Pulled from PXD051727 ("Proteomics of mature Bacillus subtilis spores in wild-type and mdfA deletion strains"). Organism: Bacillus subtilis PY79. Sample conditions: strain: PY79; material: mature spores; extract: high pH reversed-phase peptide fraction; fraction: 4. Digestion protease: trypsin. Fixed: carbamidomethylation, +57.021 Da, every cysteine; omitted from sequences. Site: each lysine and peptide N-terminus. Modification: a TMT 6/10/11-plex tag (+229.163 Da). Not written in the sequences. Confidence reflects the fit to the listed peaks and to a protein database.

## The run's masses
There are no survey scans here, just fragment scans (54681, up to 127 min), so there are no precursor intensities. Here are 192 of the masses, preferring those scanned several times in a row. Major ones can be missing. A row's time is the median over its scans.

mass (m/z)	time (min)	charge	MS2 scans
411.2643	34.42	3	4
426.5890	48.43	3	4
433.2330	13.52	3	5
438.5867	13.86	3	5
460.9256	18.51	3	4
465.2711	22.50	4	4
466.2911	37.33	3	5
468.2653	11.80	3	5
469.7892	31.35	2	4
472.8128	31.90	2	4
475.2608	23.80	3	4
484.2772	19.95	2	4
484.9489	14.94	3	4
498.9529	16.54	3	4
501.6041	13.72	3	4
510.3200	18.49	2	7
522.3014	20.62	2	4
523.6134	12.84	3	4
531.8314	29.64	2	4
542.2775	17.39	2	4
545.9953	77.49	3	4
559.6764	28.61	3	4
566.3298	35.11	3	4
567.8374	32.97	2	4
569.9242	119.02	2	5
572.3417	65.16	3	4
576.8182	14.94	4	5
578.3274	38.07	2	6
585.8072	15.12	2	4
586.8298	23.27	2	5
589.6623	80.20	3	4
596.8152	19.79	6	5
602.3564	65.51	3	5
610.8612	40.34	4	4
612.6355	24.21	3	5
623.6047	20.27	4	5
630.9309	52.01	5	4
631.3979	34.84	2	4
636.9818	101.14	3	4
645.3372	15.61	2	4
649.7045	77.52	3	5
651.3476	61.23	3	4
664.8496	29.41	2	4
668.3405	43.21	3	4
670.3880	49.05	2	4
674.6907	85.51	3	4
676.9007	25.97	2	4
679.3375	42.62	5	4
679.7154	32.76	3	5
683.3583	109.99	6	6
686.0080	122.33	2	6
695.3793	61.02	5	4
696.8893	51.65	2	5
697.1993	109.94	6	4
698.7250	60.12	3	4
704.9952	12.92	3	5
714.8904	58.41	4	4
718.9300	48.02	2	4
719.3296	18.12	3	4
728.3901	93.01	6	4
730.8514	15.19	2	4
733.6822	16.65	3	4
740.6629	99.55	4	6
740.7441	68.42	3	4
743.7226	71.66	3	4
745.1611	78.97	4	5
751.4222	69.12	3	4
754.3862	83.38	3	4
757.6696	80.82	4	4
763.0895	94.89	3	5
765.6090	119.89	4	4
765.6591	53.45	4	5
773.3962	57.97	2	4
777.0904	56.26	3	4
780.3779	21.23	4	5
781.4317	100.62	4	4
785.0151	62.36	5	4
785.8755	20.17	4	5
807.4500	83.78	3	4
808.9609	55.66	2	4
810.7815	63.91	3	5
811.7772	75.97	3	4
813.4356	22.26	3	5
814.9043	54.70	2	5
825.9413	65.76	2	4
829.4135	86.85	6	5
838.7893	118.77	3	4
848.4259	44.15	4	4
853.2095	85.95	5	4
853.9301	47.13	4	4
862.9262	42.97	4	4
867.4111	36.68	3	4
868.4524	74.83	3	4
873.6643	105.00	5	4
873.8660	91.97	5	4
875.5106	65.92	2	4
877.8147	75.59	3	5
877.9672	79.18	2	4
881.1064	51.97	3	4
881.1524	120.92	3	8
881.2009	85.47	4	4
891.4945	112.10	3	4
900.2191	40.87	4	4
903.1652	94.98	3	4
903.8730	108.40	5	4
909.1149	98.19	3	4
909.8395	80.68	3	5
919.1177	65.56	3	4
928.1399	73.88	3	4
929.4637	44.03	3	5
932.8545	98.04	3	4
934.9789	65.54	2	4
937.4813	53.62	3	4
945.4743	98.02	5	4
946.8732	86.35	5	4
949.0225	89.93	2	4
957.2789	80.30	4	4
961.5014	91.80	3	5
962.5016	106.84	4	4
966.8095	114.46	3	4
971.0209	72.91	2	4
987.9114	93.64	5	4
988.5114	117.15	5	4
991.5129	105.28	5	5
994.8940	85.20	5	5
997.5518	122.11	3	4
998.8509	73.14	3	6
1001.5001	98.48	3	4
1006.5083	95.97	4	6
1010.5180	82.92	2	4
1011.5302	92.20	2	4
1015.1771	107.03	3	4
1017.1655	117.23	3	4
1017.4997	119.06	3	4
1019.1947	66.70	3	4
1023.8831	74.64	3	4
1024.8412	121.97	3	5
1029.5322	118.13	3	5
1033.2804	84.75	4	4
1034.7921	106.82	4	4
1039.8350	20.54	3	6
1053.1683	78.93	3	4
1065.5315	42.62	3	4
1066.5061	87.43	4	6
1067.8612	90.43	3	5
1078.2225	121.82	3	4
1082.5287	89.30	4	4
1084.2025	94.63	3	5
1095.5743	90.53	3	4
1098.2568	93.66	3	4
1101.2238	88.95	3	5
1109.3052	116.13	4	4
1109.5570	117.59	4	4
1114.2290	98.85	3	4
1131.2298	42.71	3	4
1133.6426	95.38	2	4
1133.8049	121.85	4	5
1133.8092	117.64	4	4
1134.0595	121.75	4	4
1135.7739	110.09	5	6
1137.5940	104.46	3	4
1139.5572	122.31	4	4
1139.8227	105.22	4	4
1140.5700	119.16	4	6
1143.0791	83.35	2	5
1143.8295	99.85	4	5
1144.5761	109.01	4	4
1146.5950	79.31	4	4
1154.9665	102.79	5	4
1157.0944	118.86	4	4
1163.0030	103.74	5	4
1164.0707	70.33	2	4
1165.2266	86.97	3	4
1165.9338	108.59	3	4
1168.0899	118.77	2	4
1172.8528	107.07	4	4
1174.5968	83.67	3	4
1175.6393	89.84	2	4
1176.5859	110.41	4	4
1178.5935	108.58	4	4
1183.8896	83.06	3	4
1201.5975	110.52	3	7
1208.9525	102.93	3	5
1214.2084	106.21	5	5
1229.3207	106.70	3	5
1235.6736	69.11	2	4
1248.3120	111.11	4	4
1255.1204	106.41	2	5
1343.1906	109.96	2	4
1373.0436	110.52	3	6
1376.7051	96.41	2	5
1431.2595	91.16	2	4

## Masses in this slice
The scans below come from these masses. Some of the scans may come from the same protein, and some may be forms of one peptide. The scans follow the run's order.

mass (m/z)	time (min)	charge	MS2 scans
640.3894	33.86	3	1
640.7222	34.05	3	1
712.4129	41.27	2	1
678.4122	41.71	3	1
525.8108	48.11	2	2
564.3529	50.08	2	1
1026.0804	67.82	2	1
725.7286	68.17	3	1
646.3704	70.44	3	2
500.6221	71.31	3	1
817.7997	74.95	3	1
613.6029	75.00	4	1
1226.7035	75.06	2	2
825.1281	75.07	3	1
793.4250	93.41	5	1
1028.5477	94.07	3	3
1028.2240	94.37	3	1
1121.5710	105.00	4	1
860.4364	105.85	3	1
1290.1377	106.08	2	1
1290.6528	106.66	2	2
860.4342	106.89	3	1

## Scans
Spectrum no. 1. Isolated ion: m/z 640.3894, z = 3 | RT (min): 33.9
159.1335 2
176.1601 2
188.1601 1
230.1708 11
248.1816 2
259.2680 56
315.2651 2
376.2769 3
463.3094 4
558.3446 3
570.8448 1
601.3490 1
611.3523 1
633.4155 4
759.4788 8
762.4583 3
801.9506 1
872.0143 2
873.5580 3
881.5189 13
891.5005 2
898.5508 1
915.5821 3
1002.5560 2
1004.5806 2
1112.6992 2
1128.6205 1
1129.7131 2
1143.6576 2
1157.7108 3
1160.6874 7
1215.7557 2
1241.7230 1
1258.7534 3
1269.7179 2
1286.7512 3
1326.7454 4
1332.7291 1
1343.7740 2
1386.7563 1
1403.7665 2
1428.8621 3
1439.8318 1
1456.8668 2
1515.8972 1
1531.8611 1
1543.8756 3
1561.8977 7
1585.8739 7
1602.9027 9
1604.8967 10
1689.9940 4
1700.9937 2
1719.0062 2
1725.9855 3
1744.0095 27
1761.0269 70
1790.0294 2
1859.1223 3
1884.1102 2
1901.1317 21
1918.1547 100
First choice: KGDRLEEGISK, 0.90
Assignments: 230.1708 intact tag; 376.2769 y1; 463.3094 y2; 570.8448 b6-NH3²⁺; 633.4155 y4; 759.4788 b3; 762.4583 y5; 891.5005 y6; 898.5508 b4-NH3; 915.5821 b4; 1004.5806 y7; 1129.7131 a6; 1143.6576 y8-NH3; 1157.7108 b6; 1160.6874 y8; 1258.7534 a7; 1269.7179 b7-NH3; 1286.7512 b7; 1326.7454 b8-NH3; 1332.7291 y10; 1343.7740 b8; 1428.8621 a9; 1439.8318 b9-NH3; 1456.8668 b9; 1515.8972 a10; 1543.8756 b10

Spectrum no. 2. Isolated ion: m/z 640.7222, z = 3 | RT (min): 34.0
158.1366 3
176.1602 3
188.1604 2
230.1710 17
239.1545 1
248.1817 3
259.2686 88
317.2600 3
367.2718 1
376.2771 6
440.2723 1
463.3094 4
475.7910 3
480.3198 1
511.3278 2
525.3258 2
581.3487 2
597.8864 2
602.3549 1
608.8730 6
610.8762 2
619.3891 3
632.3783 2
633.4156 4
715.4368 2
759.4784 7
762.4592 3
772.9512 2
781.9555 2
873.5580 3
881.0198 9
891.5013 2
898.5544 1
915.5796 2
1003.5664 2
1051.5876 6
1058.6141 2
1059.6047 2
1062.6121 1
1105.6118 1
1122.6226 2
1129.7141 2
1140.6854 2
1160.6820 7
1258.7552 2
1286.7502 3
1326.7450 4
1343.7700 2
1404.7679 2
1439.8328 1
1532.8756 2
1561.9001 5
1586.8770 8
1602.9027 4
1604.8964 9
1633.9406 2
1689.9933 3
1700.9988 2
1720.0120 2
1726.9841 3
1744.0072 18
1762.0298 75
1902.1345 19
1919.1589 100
First choice: KGDRLEEGISK as its M+1 isotope, 0.90
Assignments: 230.1710 intact tag; 376.2771 y1; 463.3094 y2; 633.4156 y4; 759.4784 b3; 762.4592 y5; 891.5013 y6; 898.5544 b4-NH3; 915.5796 b4; 1140.6854 b6-NH3; 1160.6820 y8; 1258.7552 a7; 1286.7502 b7; 1326.7450 b8-NH3; 1343.7700 b8; 1439.8328 b9-NH3; 1919.1589 parent

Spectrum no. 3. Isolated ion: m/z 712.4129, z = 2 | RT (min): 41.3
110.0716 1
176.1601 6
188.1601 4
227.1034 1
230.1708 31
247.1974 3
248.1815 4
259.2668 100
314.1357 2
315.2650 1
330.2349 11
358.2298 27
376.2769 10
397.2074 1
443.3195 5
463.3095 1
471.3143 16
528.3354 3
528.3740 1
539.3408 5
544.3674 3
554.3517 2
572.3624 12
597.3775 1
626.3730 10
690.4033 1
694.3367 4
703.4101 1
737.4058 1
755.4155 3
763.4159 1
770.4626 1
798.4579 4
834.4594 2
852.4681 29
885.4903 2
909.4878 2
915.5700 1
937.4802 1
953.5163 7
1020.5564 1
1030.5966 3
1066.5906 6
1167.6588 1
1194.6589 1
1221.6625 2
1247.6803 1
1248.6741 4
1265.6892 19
First choice: QLTPESYK, 0.99
Assignments: 227.1034 int(PE); 230.1708 intact tag; 314.1357 int(PES); 330.2349 a1; 358.2298 b1; 376.2769 y1; 443.3195 a2; 471.3143 b2; 539.3408 y2; 544.3674 a3; 554.3517 b3-H2O; 572.3624 b3; 626.3730 y3; 703.4101 parent-H2O²⁺; 737.4058 y4-H2O; 755.4155 y4; 770.4626 a5; 798.4579 b5; 834.4594 y5-H2O; 852.4681 y5; 885.4903 b6; 953.5163 y6

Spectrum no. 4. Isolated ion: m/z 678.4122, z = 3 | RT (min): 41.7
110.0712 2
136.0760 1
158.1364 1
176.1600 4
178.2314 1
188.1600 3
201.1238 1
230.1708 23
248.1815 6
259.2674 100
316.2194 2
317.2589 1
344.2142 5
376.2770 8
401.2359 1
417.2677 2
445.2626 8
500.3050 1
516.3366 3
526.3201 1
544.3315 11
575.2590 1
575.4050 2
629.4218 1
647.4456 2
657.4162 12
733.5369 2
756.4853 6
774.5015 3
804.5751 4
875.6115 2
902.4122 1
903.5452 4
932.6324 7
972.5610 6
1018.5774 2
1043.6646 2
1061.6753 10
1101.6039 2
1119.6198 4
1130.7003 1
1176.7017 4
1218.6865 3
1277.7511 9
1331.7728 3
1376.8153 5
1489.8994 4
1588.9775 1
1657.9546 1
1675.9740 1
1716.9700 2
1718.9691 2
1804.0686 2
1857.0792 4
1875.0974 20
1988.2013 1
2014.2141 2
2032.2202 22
First choice: NTVLVTDEGAAKK, 0.99
Assignments: 230.1708 intact tag; 316.2194 a1; 344.2142 b1; 376.2770 y1; 417.2677 a2; 445.2626 b2; 516.3366 a3; 526.3201 b3-H2O; 544.3315 b3; 629.4218 a4; 657.4162 b4; 733.5369 y2; 756.4853 b5; 804.5751 y3; 875.6115 y4; 932.6324 y5; 972.5610 b7; 1043.6646 y6-H2O; 1061.6753 y6; 1101.6039 b8; 1176.7017 y7; 1277.7511 y8; 1376.8153 y9; 1489.8994 y10; 1588.9775 y11; 1657.9546 b12

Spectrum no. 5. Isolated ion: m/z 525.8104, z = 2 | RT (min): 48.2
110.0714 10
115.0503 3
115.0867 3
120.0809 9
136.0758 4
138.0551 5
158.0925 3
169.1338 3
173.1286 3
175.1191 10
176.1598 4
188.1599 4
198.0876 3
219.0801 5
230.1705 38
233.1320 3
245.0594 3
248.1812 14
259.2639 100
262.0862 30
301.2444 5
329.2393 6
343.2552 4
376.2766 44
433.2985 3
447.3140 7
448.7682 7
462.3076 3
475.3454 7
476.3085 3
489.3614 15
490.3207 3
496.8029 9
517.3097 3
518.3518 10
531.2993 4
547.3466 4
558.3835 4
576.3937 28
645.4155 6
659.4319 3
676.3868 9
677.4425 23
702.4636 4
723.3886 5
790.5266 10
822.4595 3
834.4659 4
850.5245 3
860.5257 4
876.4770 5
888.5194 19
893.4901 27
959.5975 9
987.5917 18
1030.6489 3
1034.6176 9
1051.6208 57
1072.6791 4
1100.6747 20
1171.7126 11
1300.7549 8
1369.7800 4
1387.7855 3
First choice: VFAEISR, 0.90
Assignments: 120.0809 F immonium; 158.0925 y1-NH3; 175.1191 y1; 230.1705 intact tag; 301.2444 a1; 329.2393 b1; 476.3085 b2; 547.3466 b3; 676.3868 b4

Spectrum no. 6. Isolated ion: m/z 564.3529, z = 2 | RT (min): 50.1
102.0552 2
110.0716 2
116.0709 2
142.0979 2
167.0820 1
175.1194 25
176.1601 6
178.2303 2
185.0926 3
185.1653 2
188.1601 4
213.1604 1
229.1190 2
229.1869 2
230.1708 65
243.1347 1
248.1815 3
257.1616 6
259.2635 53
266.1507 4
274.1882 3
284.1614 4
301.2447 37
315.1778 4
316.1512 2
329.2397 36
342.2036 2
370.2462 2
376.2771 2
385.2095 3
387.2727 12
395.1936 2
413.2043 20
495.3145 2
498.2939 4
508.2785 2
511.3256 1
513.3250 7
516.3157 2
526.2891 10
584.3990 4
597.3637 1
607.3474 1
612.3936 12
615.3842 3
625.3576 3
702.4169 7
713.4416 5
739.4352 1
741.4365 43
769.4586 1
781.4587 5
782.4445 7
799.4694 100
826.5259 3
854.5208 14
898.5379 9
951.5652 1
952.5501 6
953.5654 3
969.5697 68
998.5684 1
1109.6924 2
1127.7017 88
First choice: VPSVEIVR, 0.99
Assignments: 102.0552 E immonium; 167.0820 int(PS-H2O); 175.1194 y1; 185.0926 int(PS); 185.1653 int(IV-CO); 213.1604 int(IV); 229.1190 int(VE); 230.1708 intact tag; 243.1347 int(EI); 257.1616 y2-NH3; 266.1507 int(PSV-H2O); 274.1882 y2; 284.1614 int(PSV); 301.2447 a1; 316.1512 int(SVE); 329.2397 b1; 342.2036 int(VEI); 370.2462 y3-NH3; 387.2727 y3; 413.2043 int(PSVE); 495.3145 b3-H2O; 513.3250 b3; 516.3157 y4; 526.2891 int(PSVEI); 584.3990 a4; 612.3936 b4; 615.3842 y5; 625.3576 int(PSVEIV); 702.4169 y6; 713.4416 a5; 741.4365 b5; 781.4587 y7-H2O; 782.4445 y7-NH3; 799.4694 y7; 826.5259 a6; 854.5208 b6; 1127.7017 parent

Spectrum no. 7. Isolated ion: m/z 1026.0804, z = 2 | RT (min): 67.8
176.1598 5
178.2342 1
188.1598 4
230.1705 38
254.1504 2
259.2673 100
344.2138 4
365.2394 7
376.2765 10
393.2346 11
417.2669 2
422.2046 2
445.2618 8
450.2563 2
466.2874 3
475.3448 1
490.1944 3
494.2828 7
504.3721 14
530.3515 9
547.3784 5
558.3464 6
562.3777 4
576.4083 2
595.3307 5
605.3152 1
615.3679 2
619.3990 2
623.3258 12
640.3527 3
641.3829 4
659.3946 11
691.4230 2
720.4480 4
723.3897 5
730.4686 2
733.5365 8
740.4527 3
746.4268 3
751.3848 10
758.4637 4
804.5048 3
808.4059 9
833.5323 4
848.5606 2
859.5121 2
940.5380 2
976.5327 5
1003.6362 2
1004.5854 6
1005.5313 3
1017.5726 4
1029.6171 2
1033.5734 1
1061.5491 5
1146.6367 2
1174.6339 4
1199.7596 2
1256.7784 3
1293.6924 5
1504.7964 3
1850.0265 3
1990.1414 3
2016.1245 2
First choice: NTITVPYNDLESVK, 0.90
Assignments: 230.1705 intact tag; 344.2138 b1; 376.2765 y1; 417.2669 a2; 445.2618 b2; 475.3448 y2; 530.3515 a3; 558.3464 b3; 562.3777 y3; 641.3829 b4-H2O; 659.3946 b4; 691.4230 y4; 730.4686 a5; 740.4527 b5-H2O; 758.4637 b5; 804.5048 y5; 1017.5726 parent-NH3²⁺; 1033.5734 y7; 1293.6924 y9

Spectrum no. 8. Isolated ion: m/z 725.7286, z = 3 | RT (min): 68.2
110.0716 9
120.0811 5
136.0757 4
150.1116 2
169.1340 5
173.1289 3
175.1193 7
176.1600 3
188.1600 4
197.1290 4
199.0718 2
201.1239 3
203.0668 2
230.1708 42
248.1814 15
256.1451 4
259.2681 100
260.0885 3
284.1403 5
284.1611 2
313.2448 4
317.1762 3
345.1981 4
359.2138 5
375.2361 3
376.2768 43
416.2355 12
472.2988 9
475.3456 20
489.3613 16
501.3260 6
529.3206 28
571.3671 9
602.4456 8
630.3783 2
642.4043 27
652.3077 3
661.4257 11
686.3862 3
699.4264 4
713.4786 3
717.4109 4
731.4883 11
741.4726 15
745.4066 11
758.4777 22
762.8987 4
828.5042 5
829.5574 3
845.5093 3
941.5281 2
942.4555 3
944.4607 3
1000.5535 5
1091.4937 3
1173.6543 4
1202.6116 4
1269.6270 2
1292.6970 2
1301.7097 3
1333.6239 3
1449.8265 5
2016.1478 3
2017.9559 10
First choice: DAIIVSGDSDQSPWVK, 0.99
Assignments: 230.1708 intact tag; 260.0885 int(SGD); 345.1981 b1; 376.2768 y1; 416.2355 b2; 475.3456 y2; 501.3260 a3; 529.3206 b3; 642.4043 b4; 661.4257 y3; 713.4786 a5; 741.4726 b5; 758.4777 y4; 828.5042 b6; 845.5093 y5; 1000.5535 b8; 1202.6116 b10

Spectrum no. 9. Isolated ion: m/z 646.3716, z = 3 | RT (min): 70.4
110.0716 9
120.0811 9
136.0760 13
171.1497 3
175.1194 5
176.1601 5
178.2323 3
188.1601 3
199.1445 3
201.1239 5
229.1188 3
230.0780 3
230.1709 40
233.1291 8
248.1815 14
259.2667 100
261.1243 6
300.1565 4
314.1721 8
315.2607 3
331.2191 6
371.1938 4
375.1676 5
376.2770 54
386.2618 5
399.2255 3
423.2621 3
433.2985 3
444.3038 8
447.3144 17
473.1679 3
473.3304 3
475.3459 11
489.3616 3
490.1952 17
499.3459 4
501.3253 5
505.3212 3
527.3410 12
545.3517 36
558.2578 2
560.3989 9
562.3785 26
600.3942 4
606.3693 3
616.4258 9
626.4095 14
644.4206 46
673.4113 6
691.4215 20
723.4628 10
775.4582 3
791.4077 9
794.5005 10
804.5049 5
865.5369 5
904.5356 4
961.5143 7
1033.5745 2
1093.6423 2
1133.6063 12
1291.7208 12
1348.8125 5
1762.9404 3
Against scan 7, this peptide measures about 114.05 Da lighter. Shared peaks include that scan's y1, y2, y3, y4, y5 and y7. Moved by the same mass: scan 7's b3 to 444.3038 (b2 here), b4 to 545.3517 (b3 here), b5 to 644.4206 (b4 here).
First choice: TITVPYNDLESVK, 0.99
Assignments: 136.0760 Y immonium; 201.1239 int(TV); 229.1188 int(DL); 230.0780 int(ND); 230.1709 intact tag; 233.1291 int(PY-CO); 261.1243 int(PY); 331.2191 b1; 375.1676 int(PYN); 376.2770 y1; 444.3038 b2; 475.3459 y2; 490.1952 int(PYND); 527.3410 b3-H2O; 545.3517 b3; 562.3785 y3; 616.4258 a4; 626.4095 b4-H2O; 644.4206 b4; 673.4113 y4-H2O; 691.4215 y4; 723.4628 b5-H2O; 804.5049 y5; 904.5356 b6; 1033.5745 y7; 1133.6063 b8

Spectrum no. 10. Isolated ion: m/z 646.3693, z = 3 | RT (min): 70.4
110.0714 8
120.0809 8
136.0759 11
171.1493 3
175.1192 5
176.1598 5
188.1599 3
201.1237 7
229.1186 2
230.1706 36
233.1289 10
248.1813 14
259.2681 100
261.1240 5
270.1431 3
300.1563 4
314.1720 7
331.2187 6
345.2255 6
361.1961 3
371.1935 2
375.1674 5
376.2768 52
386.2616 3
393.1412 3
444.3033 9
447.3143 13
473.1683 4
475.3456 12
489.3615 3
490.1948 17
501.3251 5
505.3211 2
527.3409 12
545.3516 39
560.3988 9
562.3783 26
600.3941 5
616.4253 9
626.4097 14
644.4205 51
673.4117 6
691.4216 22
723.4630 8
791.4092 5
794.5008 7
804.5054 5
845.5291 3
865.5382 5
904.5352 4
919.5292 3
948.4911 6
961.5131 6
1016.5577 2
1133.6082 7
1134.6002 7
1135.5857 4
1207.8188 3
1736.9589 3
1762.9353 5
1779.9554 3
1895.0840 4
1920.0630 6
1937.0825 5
The same precursor as scan 9 and at about the same time. The peaks in common include that scan's b4, b6, b8, y1, y2, y3, y4 and y5.
First choice: TITVPYNDLESVK, 0.99
Assignments: 136.0759 Y immonium; 201.1237 int(TV); 229.1186 int(DL); 230.1706 intact tag; 233.1289 int(PY-CO); 261.1240 int(PY); 331.2187 b1; 375.1674 int(PYN); 376.2768 y1; 393.1412 int(YND); 444.3033 b2; 475.3456 y2; 490.1948 int(PYND); 527.3409 b3-H2O; 545.3516 b3; 562.3783 y3; 616.4253 a4; 626.4097 b4-H2O; 644.4205 b4; 673.4117 y4-H2O; 691.4216 y4; 723.4630 b5-H2O; 804.5054 y5; 904.5352 b6; 919.5292 y6; 1016.5577 y7-NH3; 1133.6082 b8

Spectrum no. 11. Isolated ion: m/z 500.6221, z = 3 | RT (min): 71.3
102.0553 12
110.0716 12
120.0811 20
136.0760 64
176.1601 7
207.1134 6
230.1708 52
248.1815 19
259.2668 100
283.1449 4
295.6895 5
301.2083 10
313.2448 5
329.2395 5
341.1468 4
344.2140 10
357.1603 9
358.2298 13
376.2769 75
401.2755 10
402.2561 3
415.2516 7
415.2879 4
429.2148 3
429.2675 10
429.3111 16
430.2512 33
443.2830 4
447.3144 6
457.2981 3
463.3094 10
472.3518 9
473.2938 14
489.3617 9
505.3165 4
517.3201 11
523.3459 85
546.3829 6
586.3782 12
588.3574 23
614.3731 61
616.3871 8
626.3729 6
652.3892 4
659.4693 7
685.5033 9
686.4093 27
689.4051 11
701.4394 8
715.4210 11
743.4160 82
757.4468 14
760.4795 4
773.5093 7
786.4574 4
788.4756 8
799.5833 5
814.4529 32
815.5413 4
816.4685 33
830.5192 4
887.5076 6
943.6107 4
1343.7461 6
First choice: AEAIEAYFK, 0.99
Assignments: 102.0553 E immonium; 120.0811 F immonium; 136.0760 Y immonium; 230.1708 intact tag; 301.2083 b1; 376.2769 y1; 402.2561 a2; 430.2512 b2; 473.2938 a3; 523.3459 y2; 586.3782 a4; 614.3731 b4; 686.4093 y3; 715.4210 a5; 743.4160 b5; 757.4468 y4; 786.4574 a6; 814.4529 b6

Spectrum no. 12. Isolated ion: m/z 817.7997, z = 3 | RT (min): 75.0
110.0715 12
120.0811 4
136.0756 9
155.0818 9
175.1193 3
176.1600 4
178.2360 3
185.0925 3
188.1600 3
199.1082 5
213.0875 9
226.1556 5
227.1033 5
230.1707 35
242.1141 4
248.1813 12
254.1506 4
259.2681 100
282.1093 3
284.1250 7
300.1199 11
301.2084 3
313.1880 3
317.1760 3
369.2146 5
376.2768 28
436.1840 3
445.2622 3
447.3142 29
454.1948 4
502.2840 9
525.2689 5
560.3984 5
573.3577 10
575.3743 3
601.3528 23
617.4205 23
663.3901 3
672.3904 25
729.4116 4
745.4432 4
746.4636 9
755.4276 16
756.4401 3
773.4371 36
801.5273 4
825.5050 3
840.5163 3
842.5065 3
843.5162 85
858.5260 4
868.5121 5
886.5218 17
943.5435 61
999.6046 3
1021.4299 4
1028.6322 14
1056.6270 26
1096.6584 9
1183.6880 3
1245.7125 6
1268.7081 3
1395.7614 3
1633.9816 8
First choice: AGSGVATLGLPDSPGVPEGIAK, 0.99
Assignments: 155.0818 int(PG); 185.0925 int(SP); 199.1082 int(PE-CO); 213.0875 int(PD); 227.1033 int(PE); 230.1707 intact tag; 242.1141 int(SPG); 254.1506 int(PGV); 282.1093 int(PDS-H2O); 284.1250 int(PEG); 300.1199 int(PDS); 301.2084 b1; 376.2768 y1; 445.2622 b3; 447.3142 y2; 454.1948 int(PDSPG); 502.2840 b4; 560.3984 y3; 573.3577 a5; 601.3528 b5; 617.4205 y4; 672.3904 b6; 745.4432 a7; 746.4636 y5; 755.4276 b7-H2O; 773.4371 b7; 825.5050 y6-H2O; 843.5162 y6; 858.5260 a8; 868.5121 b8-H2O; 886.5218 b8; 943.5435 b9; 999.6046 y8; 1028.6322 a10; 1056.6270 b10; 1096.6584 y9; 1183.6880 y10; 1268.7081 b12; 1395.7614 y12

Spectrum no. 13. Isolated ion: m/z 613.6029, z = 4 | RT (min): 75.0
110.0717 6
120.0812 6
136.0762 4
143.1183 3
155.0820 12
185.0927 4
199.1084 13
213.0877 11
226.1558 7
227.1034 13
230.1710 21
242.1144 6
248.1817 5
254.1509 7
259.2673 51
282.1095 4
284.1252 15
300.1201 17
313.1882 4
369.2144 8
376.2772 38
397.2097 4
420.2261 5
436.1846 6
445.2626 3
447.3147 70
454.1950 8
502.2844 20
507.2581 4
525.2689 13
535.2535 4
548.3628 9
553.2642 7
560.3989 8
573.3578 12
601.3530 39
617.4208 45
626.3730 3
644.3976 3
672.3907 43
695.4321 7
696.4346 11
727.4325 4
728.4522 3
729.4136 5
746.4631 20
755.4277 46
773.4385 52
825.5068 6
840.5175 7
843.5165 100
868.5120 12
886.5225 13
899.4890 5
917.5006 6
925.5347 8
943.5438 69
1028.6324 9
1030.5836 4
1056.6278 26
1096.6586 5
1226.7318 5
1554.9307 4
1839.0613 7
Same neutral mass as scan 12, at another charge and at about the same time. Shared peaks include scan 12's b10, y1, y2, y3, y4, y5, y6 and y9.
First choice: AGSGVATLGLPDSPGVPEGIAK, 0.99
Assignments: 155.0820 int(PG); 185.0927 int(SP); 199.1084 int(PE-CO); 213.0877 int(PD); 227.1034 int(PE); 230.1710 intact tag; 242.1144 int(SPG); 254.1509 int(PGV); 282.1095 int(PDS-H2O); 284.1252 int(PEG); 300.1201 int(PDS); 376.2772 y1; 397.2097 int(PEGI); 445.2626 b3; 447.3147 y2; 454.1950 int(PDSPG); 502.2844 b4; 553.2642 int(PDSPGV); 560.3989 y3; 573.3578 a5; 601.3530 b5; 617.4208 y4; 644.3976 a6; 672.3907 b6; 728.4522 y5-H2O; 746.4631 y5; 755.4277 b7-H2O; 773.4385 b7; 825.5068 y6-H2O; 843.5165 y6; 868.5120 b8-H2O; 886.5225 b8; 925.5347 b9-H2O; 943.5438 b9; 1028.6324 a10; 1056.6278 b10; 1096.6586 y9

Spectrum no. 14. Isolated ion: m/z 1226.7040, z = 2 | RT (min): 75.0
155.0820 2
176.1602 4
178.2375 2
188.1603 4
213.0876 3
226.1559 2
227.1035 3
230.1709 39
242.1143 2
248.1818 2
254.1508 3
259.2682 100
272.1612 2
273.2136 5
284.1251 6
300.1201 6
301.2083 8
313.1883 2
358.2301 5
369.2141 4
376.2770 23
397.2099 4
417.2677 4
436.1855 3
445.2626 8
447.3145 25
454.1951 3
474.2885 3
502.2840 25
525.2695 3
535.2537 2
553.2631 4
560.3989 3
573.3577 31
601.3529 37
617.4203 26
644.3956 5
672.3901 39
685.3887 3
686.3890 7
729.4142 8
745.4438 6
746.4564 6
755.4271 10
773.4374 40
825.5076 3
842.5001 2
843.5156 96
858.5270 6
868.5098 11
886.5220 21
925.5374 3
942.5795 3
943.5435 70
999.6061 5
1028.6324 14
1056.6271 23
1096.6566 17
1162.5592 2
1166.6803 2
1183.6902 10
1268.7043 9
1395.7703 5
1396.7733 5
First choice: AGSGVATLGLPDSPGVPEGIAK as its M+1 isotope, 0.99
Assignments: 155.0820 int(PG); 213.0876 int(PD); 227.1035 int(PE); 230.1709 intact tag; 242.1143 int(SPG); 254.1508 int(PGV); 272.1612 int(VAT); 273.2136 a1; 284.1251 int(PEG); 300.1201 int(PDS); 301.2083 b1; 358.2301 b2; 376.2770 y1; 397.2099 int(PEGI); 417.2677 a3; 445.2626 b3; 447.3145 y2; 454.1951 int(PDSPG); 474.2885 a4; 502.2840 b4; 553.2631 int(PDSPGV); 560.3989 y3; 573.3577 a5; 601.3529 b5; 617.4203 y4; 644.3956 a6; 672.3901 b6; 745.4438 a7; 746.4564 y5; 755.4271 b7-H2O; 773.4374 b7; 825.5076 y6-H2O; 843.5156 y6; 858.5270 a8; 868.5098 b8-H2O; 886.5220 b8; 925.5374 b9-H2O; 942.5795 y7; 943.5435 b9; 999.6061 y8; 1028.6324 a10; 1056.6271 b10; 1096.6566 y9; 1183.6902 y10; 1268.7043 b12; 1395.7703 y12; 1396.7733 y12 isotope

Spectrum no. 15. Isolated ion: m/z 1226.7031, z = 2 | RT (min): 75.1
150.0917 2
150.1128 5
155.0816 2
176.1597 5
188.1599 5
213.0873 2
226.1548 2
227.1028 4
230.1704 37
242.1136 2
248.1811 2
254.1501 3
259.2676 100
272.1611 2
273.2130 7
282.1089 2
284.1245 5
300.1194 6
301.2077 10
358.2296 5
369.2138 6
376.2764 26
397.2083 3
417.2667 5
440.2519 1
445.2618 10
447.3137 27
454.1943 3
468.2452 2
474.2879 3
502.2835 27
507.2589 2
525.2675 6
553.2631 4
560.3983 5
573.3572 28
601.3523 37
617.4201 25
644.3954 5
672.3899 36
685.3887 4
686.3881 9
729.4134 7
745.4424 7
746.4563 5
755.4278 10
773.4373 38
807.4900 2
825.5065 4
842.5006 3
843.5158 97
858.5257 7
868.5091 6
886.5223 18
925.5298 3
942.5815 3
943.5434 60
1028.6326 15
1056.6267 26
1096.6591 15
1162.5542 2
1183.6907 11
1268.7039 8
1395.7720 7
First choice: AGSGVATLGLPDSPGVPEGIAK as its M+1 isotope, 0.99
Assignments: 155.0816 int(PG); 213.0873 int(PD); 227.1028 int(PE); 230.1704 intact tag; 242.1136 int(SPG); 254.1501 int(PGV); 272.1611 int(VAT); 273.2130 a1; 282.1089 int(PDS-H2O); 284.1245 int(PEG); 300.1194 int(PDS); 301.2077 b1; 358.2296 b2; 376.2764 y1; 397.2083 int(PEGI); 417.2667 a3; 445.2618 b3; 447.3137 y2; 454.1943 int(PDSPG); 468.2452 int(PEGIA); 474.2879 a4; 502.2835 b4; 553.2631 int(PDSPGV); 560.3983 y3; 573.3572 a5; 601.3523 b5; 617.4201 y4; 644.3954 a6; 672.3899 b6; 745.4424 a7; 746.4563 y5; 755.4278 b7-H2O; 773.4373 b7; 825.5065 y6-H2O; 843.5158 y6; 858.5257 a8; 868.5091 b8-H2O; 886.5223 b8; 925.5298 b9-H2O; 942.5815 y7; 943.5434 b9; 1028.6326 a10; 1056.6267 b10; 1096.6591 y9; 1183.6907 y10; 1268.7039 b12; 1395.7720 y12

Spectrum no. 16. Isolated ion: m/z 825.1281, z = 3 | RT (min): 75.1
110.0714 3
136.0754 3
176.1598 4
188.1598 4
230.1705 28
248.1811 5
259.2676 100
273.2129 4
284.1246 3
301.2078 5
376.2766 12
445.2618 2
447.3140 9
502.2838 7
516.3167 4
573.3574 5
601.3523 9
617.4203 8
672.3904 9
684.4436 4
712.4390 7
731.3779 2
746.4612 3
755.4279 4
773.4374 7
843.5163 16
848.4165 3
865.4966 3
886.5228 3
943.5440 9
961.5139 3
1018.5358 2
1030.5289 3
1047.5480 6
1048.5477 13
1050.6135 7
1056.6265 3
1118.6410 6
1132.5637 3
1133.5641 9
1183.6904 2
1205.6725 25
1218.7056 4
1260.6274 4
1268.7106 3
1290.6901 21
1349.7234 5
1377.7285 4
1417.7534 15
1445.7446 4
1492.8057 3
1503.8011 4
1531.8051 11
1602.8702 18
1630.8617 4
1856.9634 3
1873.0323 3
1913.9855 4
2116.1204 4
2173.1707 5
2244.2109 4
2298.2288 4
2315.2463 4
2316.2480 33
Relative to scan 13, this peptide measures about 21.98 Da heavier. Shared peaks include that scan's b8, b9, b10, y1, y2, y4, y5 and y6.
First choice: AGSGVATLGLPDSPGVPEGIAK plus a sodium ion in place of a proton (+21.982 Da), site not determined, 0.90
Assignments: 230.1705 intact tag; 273.2129 a1; 284.1246 int(PEG); 301.2078 b1; 376.2766 y1; 445.2618 b3; 447.3140 y2; 502.2838 b4; 573.3574 a5; 601.3523 b5; 617.4203 y4; 672.3904 b6; 746.4612 y5; 755.4279 b7-H2O; 773.4374 b7; 843.5163 y6; 886.5228 b8; 943.5440 b9; 1056.6265 b10; 1183.6904 y10; 1290.6901 b12; 1349.7234 a13; 1377.7285 b13; 1417.7534 y12; 1503.8011 a15; 1531.8051 b15; 1602.8702 a16; 1630.8617 b16; 1856.9634 b18; 1873.0323 y17; 1913.9855 b19; 2173.1707 y21

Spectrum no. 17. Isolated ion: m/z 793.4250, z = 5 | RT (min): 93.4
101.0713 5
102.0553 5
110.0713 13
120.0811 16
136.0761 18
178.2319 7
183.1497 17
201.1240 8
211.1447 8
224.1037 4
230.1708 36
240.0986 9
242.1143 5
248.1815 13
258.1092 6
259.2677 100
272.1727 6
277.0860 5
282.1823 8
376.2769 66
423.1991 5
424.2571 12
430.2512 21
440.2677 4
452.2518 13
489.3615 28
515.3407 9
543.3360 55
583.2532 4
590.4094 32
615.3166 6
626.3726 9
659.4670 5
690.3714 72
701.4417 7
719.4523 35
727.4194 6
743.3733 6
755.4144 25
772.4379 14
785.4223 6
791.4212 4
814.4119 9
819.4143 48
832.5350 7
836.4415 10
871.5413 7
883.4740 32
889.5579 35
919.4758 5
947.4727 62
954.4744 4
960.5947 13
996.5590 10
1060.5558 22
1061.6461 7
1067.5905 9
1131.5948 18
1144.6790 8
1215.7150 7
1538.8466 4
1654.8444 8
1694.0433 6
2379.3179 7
First choice: AEIM[Oxidation]EQIAPSGPIYQAGTLSGNPLAM[Oxidation]TAGLETLK, 0.90
Assignments: 101.0713 Q immonium; 102.0553 E immonium; 136.0761 Y immonium; 183.1497 int(PI-CO); 201.1240 int(LS); 211.1447 int(PI); 224.1037 int(PSG-H2O); 230.1708 intact tag; 240.0986 int(EQ-H2O); 242.1143 int(PSG); 258.1092 int(EQ); 277.0860 int(M[Oxidation]E); 282.1823 int(IAP); 376.2769 y1; 430.2512 b2; 452.2518 int(PSGPI); 489.3615 y2; 515.3407 a3; 543.3360 b3; 590.4094 y3; 615.3166 int(PSGPIY); 626.3726 b4-CH4SO; 690.3714 b4; 701.4417 y4-H2O; 719.4523 y4; 755.4144 b5-CH4SO; 791.4212 a5; 819.4143 b5; 832.5350 y5; 871.5413 y6-H2O; 883.4740 b6-CH4SO; 889.5579 y6; 919.4758 a6; 947.4727 b6; 960.5947 y7; 996.5590 b7-CH4SO; 1060.5558 b7; 1061.6461 y8; 1067.5905 b8-CH4SO; 1131.5948 b8; 1144.6790 y9-CH4SO; 1215.7150 y10-CH4SO

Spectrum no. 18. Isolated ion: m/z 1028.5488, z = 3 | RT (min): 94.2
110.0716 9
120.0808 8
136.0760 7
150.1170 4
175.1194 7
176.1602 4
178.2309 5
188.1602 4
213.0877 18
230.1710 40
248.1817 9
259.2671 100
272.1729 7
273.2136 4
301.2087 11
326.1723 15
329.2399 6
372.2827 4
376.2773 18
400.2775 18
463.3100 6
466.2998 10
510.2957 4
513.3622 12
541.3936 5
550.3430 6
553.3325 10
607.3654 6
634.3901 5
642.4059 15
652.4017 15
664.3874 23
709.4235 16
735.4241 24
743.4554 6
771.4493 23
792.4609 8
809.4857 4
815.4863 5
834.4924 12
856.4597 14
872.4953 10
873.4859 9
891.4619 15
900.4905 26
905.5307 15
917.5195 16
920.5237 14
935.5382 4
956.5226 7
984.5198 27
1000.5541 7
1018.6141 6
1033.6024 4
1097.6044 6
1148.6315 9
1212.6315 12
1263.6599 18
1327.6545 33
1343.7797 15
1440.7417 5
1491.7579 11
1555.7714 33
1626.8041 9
First choice: VHSVGM[Oxidation]QLDDIDAIPDIIAVAGGSSK as its M+1 isotope, 0.99
Assignments: 110.0716 H immonium; 213.0877 int(PD); 230.1710 intact tag; 326.1723 int(IPD); 329.2399 b1; 376.2773 y1; 463.3100 y2; 466.2998 b2; 510.2957 int(PDIIA); 550.3430 y3; 553.3325 b3; 607.3654 y4; 634.3901 b4-H2O; 652.4017 b4; 664.3874 y5; 709.4235 b5; 735.4241 y6; 792.4609 b6-CH4SO; 834.4924 y7; 856.4597 b6; 905.5307 y8; 920.5237 b7-CH4SO; 956.5226 a7; 984.5198 b7; 1018.6141 y9; 1033.6024 b8-CH4SO; 1097.6044 b8; 1148.6315 b9-CH4SO; 1212.6315 b9; 1263.6599 b10-CH4SO; 1327.6545 b10; 1343.7797 y12; 1440.7417 b11; 1555.7714 b12; 1626.8041 b13

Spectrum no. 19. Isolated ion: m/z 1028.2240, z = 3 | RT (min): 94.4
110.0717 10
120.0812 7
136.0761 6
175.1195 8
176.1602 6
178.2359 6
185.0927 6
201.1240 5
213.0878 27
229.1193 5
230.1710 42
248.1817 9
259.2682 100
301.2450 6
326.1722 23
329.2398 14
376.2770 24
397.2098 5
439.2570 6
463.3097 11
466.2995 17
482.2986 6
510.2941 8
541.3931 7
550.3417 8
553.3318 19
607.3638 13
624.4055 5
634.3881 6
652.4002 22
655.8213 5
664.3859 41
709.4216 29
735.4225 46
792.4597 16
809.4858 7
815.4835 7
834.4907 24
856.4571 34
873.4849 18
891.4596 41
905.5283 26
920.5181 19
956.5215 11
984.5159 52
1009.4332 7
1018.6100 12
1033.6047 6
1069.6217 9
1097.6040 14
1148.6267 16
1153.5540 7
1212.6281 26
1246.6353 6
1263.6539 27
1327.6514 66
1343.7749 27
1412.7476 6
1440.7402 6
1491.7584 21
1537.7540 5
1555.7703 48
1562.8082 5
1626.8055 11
First choice: VHSVGM[Oxidation]QLDDIDAIPDIIAVAGGSSK, 0.99
Assignments: 110.0717 H immonium; 185.0927 int(PD-CO); 201.1240 int(LD-CO); 213.0878 int(PD); 229.1193 int(LD); 230.1710 intact tag; 301.2450 a1; 326.1722 int(IPD); 329.2398 b1; 376.2770 y1; 397.2098 int(DAIP); 439.2570 int(IPDI); 463.3097 y2; 466.2995 b2; 510.2941 int(PDIIA); 550.3417 y3; 553.3318 b3; 607.3638 y4; 624.4055 a4; 634.3881 b4-H2O; 652.4002 b4; 655.8213 b10-NH3²⁺; 664.3859 y5; 709.4216 b5; 735.4225 y6; 792.4597 b6-CH4SO; 834.4907 y7; 856.4571 b6; 905.5283 y8; 920.5181 b7-CH4SO; 956.5215 a7; 984.5159 b7; 1018.6100 y9; 1033.6047 b8-CH4SO; 1097.6040 b8; 1148.6267 b9-CH4SO; 1212.6281 b9; 1263.6539 b10-CH4SO; 1327.6514 b10; 1343.7749 y12; 1412.7476 a11; 1440.7402 b11; 1537.7540 b12-H2O; 1555.7703 b12; 1562.8082 b13-CH4SO; 1626.8055 b13

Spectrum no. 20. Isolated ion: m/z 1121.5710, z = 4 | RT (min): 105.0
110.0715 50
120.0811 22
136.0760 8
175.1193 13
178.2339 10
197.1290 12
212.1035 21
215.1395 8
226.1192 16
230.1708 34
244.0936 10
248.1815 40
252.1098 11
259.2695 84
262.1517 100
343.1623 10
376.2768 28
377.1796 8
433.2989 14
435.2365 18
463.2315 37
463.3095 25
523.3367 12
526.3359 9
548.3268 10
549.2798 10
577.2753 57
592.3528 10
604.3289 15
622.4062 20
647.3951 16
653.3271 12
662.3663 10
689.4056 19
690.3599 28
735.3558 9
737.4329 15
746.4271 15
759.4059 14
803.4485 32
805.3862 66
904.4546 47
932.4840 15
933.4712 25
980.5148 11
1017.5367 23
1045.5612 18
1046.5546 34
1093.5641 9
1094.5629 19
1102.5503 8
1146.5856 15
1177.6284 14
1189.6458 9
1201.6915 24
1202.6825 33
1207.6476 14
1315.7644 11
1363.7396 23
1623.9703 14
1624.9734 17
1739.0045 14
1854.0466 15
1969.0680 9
First choice: GM[Oxidation]ANEGVFLPPSQFEGLFLSTAHTDEDIENTIQAAEK as its M+2 isotope, 0.25; alternatively SGMEGTSNDGTPYDATKHPNVVDPHTFFDKDGK as its M+2 isotope, 0.10
The fragments do not clearly separate these candidates.
Assignments under the best match: 110.0715 H immonium; 120.0811 F immonium; 230.1708 intact tag; 376.2768 y1; 647.3951 y4; 805.3862 b6; 904.4546 b7; 1146.5856 b9-H2O

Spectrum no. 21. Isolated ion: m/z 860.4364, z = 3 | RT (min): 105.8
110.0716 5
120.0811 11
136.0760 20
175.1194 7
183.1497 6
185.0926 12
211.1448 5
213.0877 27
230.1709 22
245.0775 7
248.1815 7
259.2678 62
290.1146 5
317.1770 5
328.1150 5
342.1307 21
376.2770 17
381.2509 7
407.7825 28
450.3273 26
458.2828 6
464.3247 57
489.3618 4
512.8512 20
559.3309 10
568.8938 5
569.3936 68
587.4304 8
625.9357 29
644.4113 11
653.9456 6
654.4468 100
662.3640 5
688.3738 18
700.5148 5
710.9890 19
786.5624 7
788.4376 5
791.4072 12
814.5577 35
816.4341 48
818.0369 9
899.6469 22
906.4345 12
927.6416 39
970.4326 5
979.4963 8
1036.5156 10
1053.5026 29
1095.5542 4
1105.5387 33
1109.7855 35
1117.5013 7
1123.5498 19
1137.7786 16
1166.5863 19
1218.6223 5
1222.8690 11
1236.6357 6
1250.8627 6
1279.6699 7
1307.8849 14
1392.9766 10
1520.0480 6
First choice: DITEQYGSLLIFDEVM[Oxidation]TGFR, 0.99
Assignments: 120.0811 F immonium; 136.0760 Y immonium; 175.1194 y1; 230.1709 intact tag; 458.2828 b2; 559.3309 b3; 662.3640 y6-CH4SO; 688.3738 b4; 788.4376 a5; 791.4072 y7-CH4SO; 816.4341 b5; 906.4345 y8-CH4SO; 970.4326 y8; 979.4963 b6; 1036.5156 b7; 1053.5026 y9-CH4SO; 1095.5542 a8; 1105.5387 b8-H2O; 1117.5013 y9; 1123.5498 b8; 1166.5863 y10-CH4SO; 1218.6223 b9-H2O; 1236.6357 b9; 1279.6699 y11-CH4SO

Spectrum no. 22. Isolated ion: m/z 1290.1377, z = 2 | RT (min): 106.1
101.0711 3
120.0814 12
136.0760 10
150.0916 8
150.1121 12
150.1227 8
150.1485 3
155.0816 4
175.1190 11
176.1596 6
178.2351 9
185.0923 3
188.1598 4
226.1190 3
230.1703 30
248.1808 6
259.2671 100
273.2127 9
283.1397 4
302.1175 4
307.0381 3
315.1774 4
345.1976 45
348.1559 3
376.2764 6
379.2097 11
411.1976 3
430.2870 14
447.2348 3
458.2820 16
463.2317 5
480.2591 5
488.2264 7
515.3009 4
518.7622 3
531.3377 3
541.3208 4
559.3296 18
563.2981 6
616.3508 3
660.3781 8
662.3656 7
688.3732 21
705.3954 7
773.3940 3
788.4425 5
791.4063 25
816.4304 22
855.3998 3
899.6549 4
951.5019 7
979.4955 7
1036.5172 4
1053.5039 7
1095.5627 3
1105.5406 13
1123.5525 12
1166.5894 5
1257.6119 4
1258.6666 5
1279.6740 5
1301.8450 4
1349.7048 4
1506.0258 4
Same neutral mass as scan 21, in a different charge state and at about the same time. Shared peaks include scan 21's b2, b3, b4, b5, b6, b7, b8 and y1.
First choice: DITEQYGSLLIFDEVM[Oxidation]TGFR, 0.90
Assignments: 101.0711 Q immonium; 120.0814 F immonium; 136.0760 Y immonium; 175.1190 y1; 230.1703 intact tag; 345.1976 b1; 379.2097 y3; 430.2870 a2; 458.2820 b2; 463.2317 y4-NH3; 480.2591 y4; 531.3377 a3; 541.3208 b3-H2O; 559.3296 b3; 563.2981 y5-CH4SO; 660.3781 a4; 662.3656 y6-CH4SO; 688.3732 b4; 791.4063 y7-CH4SO; 816.4304 b5; 855.3998 y7; 951.5019 a6; 979.4955 b6; 1036.5172 b7; 1053.5039 y9-CH4SO; 1105.5406 b8-H2O; 1123.5525 b8; 1166.5894 y10-CH4SO; 1279.6740 y11-CH4SO

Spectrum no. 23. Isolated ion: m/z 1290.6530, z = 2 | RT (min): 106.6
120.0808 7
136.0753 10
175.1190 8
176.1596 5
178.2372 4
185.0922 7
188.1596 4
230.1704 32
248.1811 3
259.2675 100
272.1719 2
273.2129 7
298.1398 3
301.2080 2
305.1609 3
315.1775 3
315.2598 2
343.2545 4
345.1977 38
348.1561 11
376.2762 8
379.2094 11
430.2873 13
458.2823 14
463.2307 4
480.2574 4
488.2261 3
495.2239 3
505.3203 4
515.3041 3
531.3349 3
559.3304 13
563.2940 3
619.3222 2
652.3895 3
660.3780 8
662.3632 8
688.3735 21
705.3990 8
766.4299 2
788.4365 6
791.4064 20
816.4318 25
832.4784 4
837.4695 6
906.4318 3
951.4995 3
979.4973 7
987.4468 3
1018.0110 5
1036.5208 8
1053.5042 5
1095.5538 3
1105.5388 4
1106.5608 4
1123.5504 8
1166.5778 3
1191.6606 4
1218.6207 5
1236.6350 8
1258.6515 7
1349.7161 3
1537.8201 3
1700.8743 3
First choice: DITEQYGSLLIFDEVM[Oxidation]TGFR as its M+1 isotope, 0.99
Assignments: 120.0808 F immonium; 136.0753 Y immonium; 175.1190 y1; 230.1704 intact tag; 305.1609 y2-NH3; 345.1977 b1; 379.2094 y3; 430.2873 a2; 458.2823 b2; 463.2307 y4-NH3; 480.2574 y4; 531.3349 a3; 559.3304 b3; 563.2940 y5-CH4SO; 660.3780 a4; 662.3632 y6-CH4SO; 688.3735 b4; 788.4365 a5; 791.4064 y7-CH4SO; 816.4318 b5; 906.4318 y8-CH4SO; 951.4995 a6; 979.4973 b6; 1036.5208 b7; 1053.5042 y9-CH4SO; 1095.5538 a8; 1105.5388 b8-H2O; 1123.5504 b8; 1218.6207 b9-H2O; 1236.6350 b9; 1349.7161 b10

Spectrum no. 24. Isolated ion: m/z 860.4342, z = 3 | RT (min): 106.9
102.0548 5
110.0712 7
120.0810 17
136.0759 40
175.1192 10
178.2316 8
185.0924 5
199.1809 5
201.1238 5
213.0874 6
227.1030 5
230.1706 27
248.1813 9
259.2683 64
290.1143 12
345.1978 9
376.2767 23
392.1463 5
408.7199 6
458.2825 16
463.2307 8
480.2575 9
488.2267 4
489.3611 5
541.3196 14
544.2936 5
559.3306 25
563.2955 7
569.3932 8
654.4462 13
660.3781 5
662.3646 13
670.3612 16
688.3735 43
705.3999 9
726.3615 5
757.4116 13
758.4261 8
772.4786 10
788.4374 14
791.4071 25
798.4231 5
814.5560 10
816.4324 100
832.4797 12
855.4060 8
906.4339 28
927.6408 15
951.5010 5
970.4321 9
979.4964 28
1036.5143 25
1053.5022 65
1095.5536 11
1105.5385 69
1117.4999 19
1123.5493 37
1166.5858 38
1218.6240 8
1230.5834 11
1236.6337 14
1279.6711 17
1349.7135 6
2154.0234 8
Same precursor as scan 21. The peaks in common include that scan's b5, b6, b7, b8, b9, y1, y8 and y9.
First choice: DITEQYGSLLIFDEVM[Oxidation]TGFR, 0.99
Assignments: 102.0548 E immonium; 120.0810 F immonium; 136.0759 Y immonium; 175.1192 y1; 201.1238 int(SL); 230.1706 intact tag; 345.1978 b1; 392.1463 int(FDE); 458.2825 b2; 463.2307 y4-NH3; 480.2575 y4; 541.3196 b3-H2O; 559.3306 b3; 563.2955 y5-CH4SO; 660.3781 a4; 662.3646 y6-CH4SO; 670.3612 b4-H2O; 688.3735 b4; 726.3615 y6; 788.4374 a5; 791.4071 y7-CH4SO; 798.4231 b5-H2O; 816.4324 b5; 855.4060 y7; 906.4339 y8-CH4SO; 951.5010 a6; 970.4321 y8; 979.4964 b6; 1036.5143 b7; 1053.5022 y9-CH4SO; 1095.5536 a8; 1105.5385 b8-H2O; 1117.4999 y9; 1123.5493 b8; 1166.5858 y10-CH4SO; 1218.6240 b9-H2O; 1230.5834 y10; 1236.6337 b9; 1279.6711 y11-CH4SO; 1349.7135 b10

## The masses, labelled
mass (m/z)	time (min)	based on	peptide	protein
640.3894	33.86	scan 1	KGDRLEEGISK	hemL
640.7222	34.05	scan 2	KGDRLEEGISK as its M+1 isotope	hemL
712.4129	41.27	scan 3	QLTPESYK	hemL
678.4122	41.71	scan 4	NTVLVTDEGAAKK	cggR
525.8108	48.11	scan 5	VFAEISR	hemL
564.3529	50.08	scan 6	VPSVEIVR	hemL
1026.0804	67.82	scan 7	NTITVPYNDLESVK	hemL
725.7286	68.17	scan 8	DAIIVSGDSDQSPWVK	cggR
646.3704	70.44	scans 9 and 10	TITVPYNDLESVK	hemL
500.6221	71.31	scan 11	AEAIEAYFK	cggR
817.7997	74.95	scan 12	AGSGVATLGLPDSPGVPEGIAK	hemL
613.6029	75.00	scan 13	AGSGVATLGLPDSPGVPEGIAK	hemL
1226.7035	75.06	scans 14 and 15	AGSGVATLGLPDSPGVPEGIAK as its M+1 isotope	hemL
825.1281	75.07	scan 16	AGSGVATLGLPDSPGVPEGIAK with a sodium ion in place of a proton (+21.982 Da) (unlocalised)	hemL
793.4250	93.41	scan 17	AEIM[Oxidation]EQIAPSGPIYQAGTLSGNPLAM[Oxidation]TAGLETLK	hemL
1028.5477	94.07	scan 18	VHSVGM[Oxidation]QLDDIDAIPDIIAVAGGSSK as its M+1 isotope	cggR
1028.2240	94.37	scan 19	VHSVGM[Oxidation]QLDDIDAIPDIIAVAGGSSK	cggR
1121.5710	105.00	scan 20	GM[Oxidation]ANEGVFLPPSQFEGLFLSTAHTDEDIENTIQAAEK as its M+2 isotope (only a guess)	hemL, if the peptide is right
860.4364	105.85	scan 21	DITEQYGSLLIFDEVM[Oxidation]TGFR	hemL
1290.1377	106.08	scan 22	DITEQYGSLLIFDEVM[Oxidation]TGFR	hemL
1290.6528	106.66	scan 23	DITEQYGSLLIFDEVM[Oxidation]TGFR as its M+1 isotope	hemL
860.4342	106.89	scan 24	DITEQYGSLLIFDEVM[Oxidation]TGFR	hemL

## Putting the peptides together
- Scans 1, 2, 3, 5, 6, 7, 9, 10, 12, 13, 14, 15, 16, 17, 21, 22, 23 and 24: 9 peptides of Glutamate-1-semialdehyde 2,1-aminomutase (hemL, P30949). These scans cover residues 106-113, 156-191, 228-247, 283-324, 329-339 and 423-429 of its 430 residues. Scan 20 may belong here too.
- Scans 4, 8, 11, 18 and 19: 4 peptides of Central glycolytic genes regulator (cggR, O32253). These scans cover residues 109-124, 285-319 and 323-335 of its 340 residues.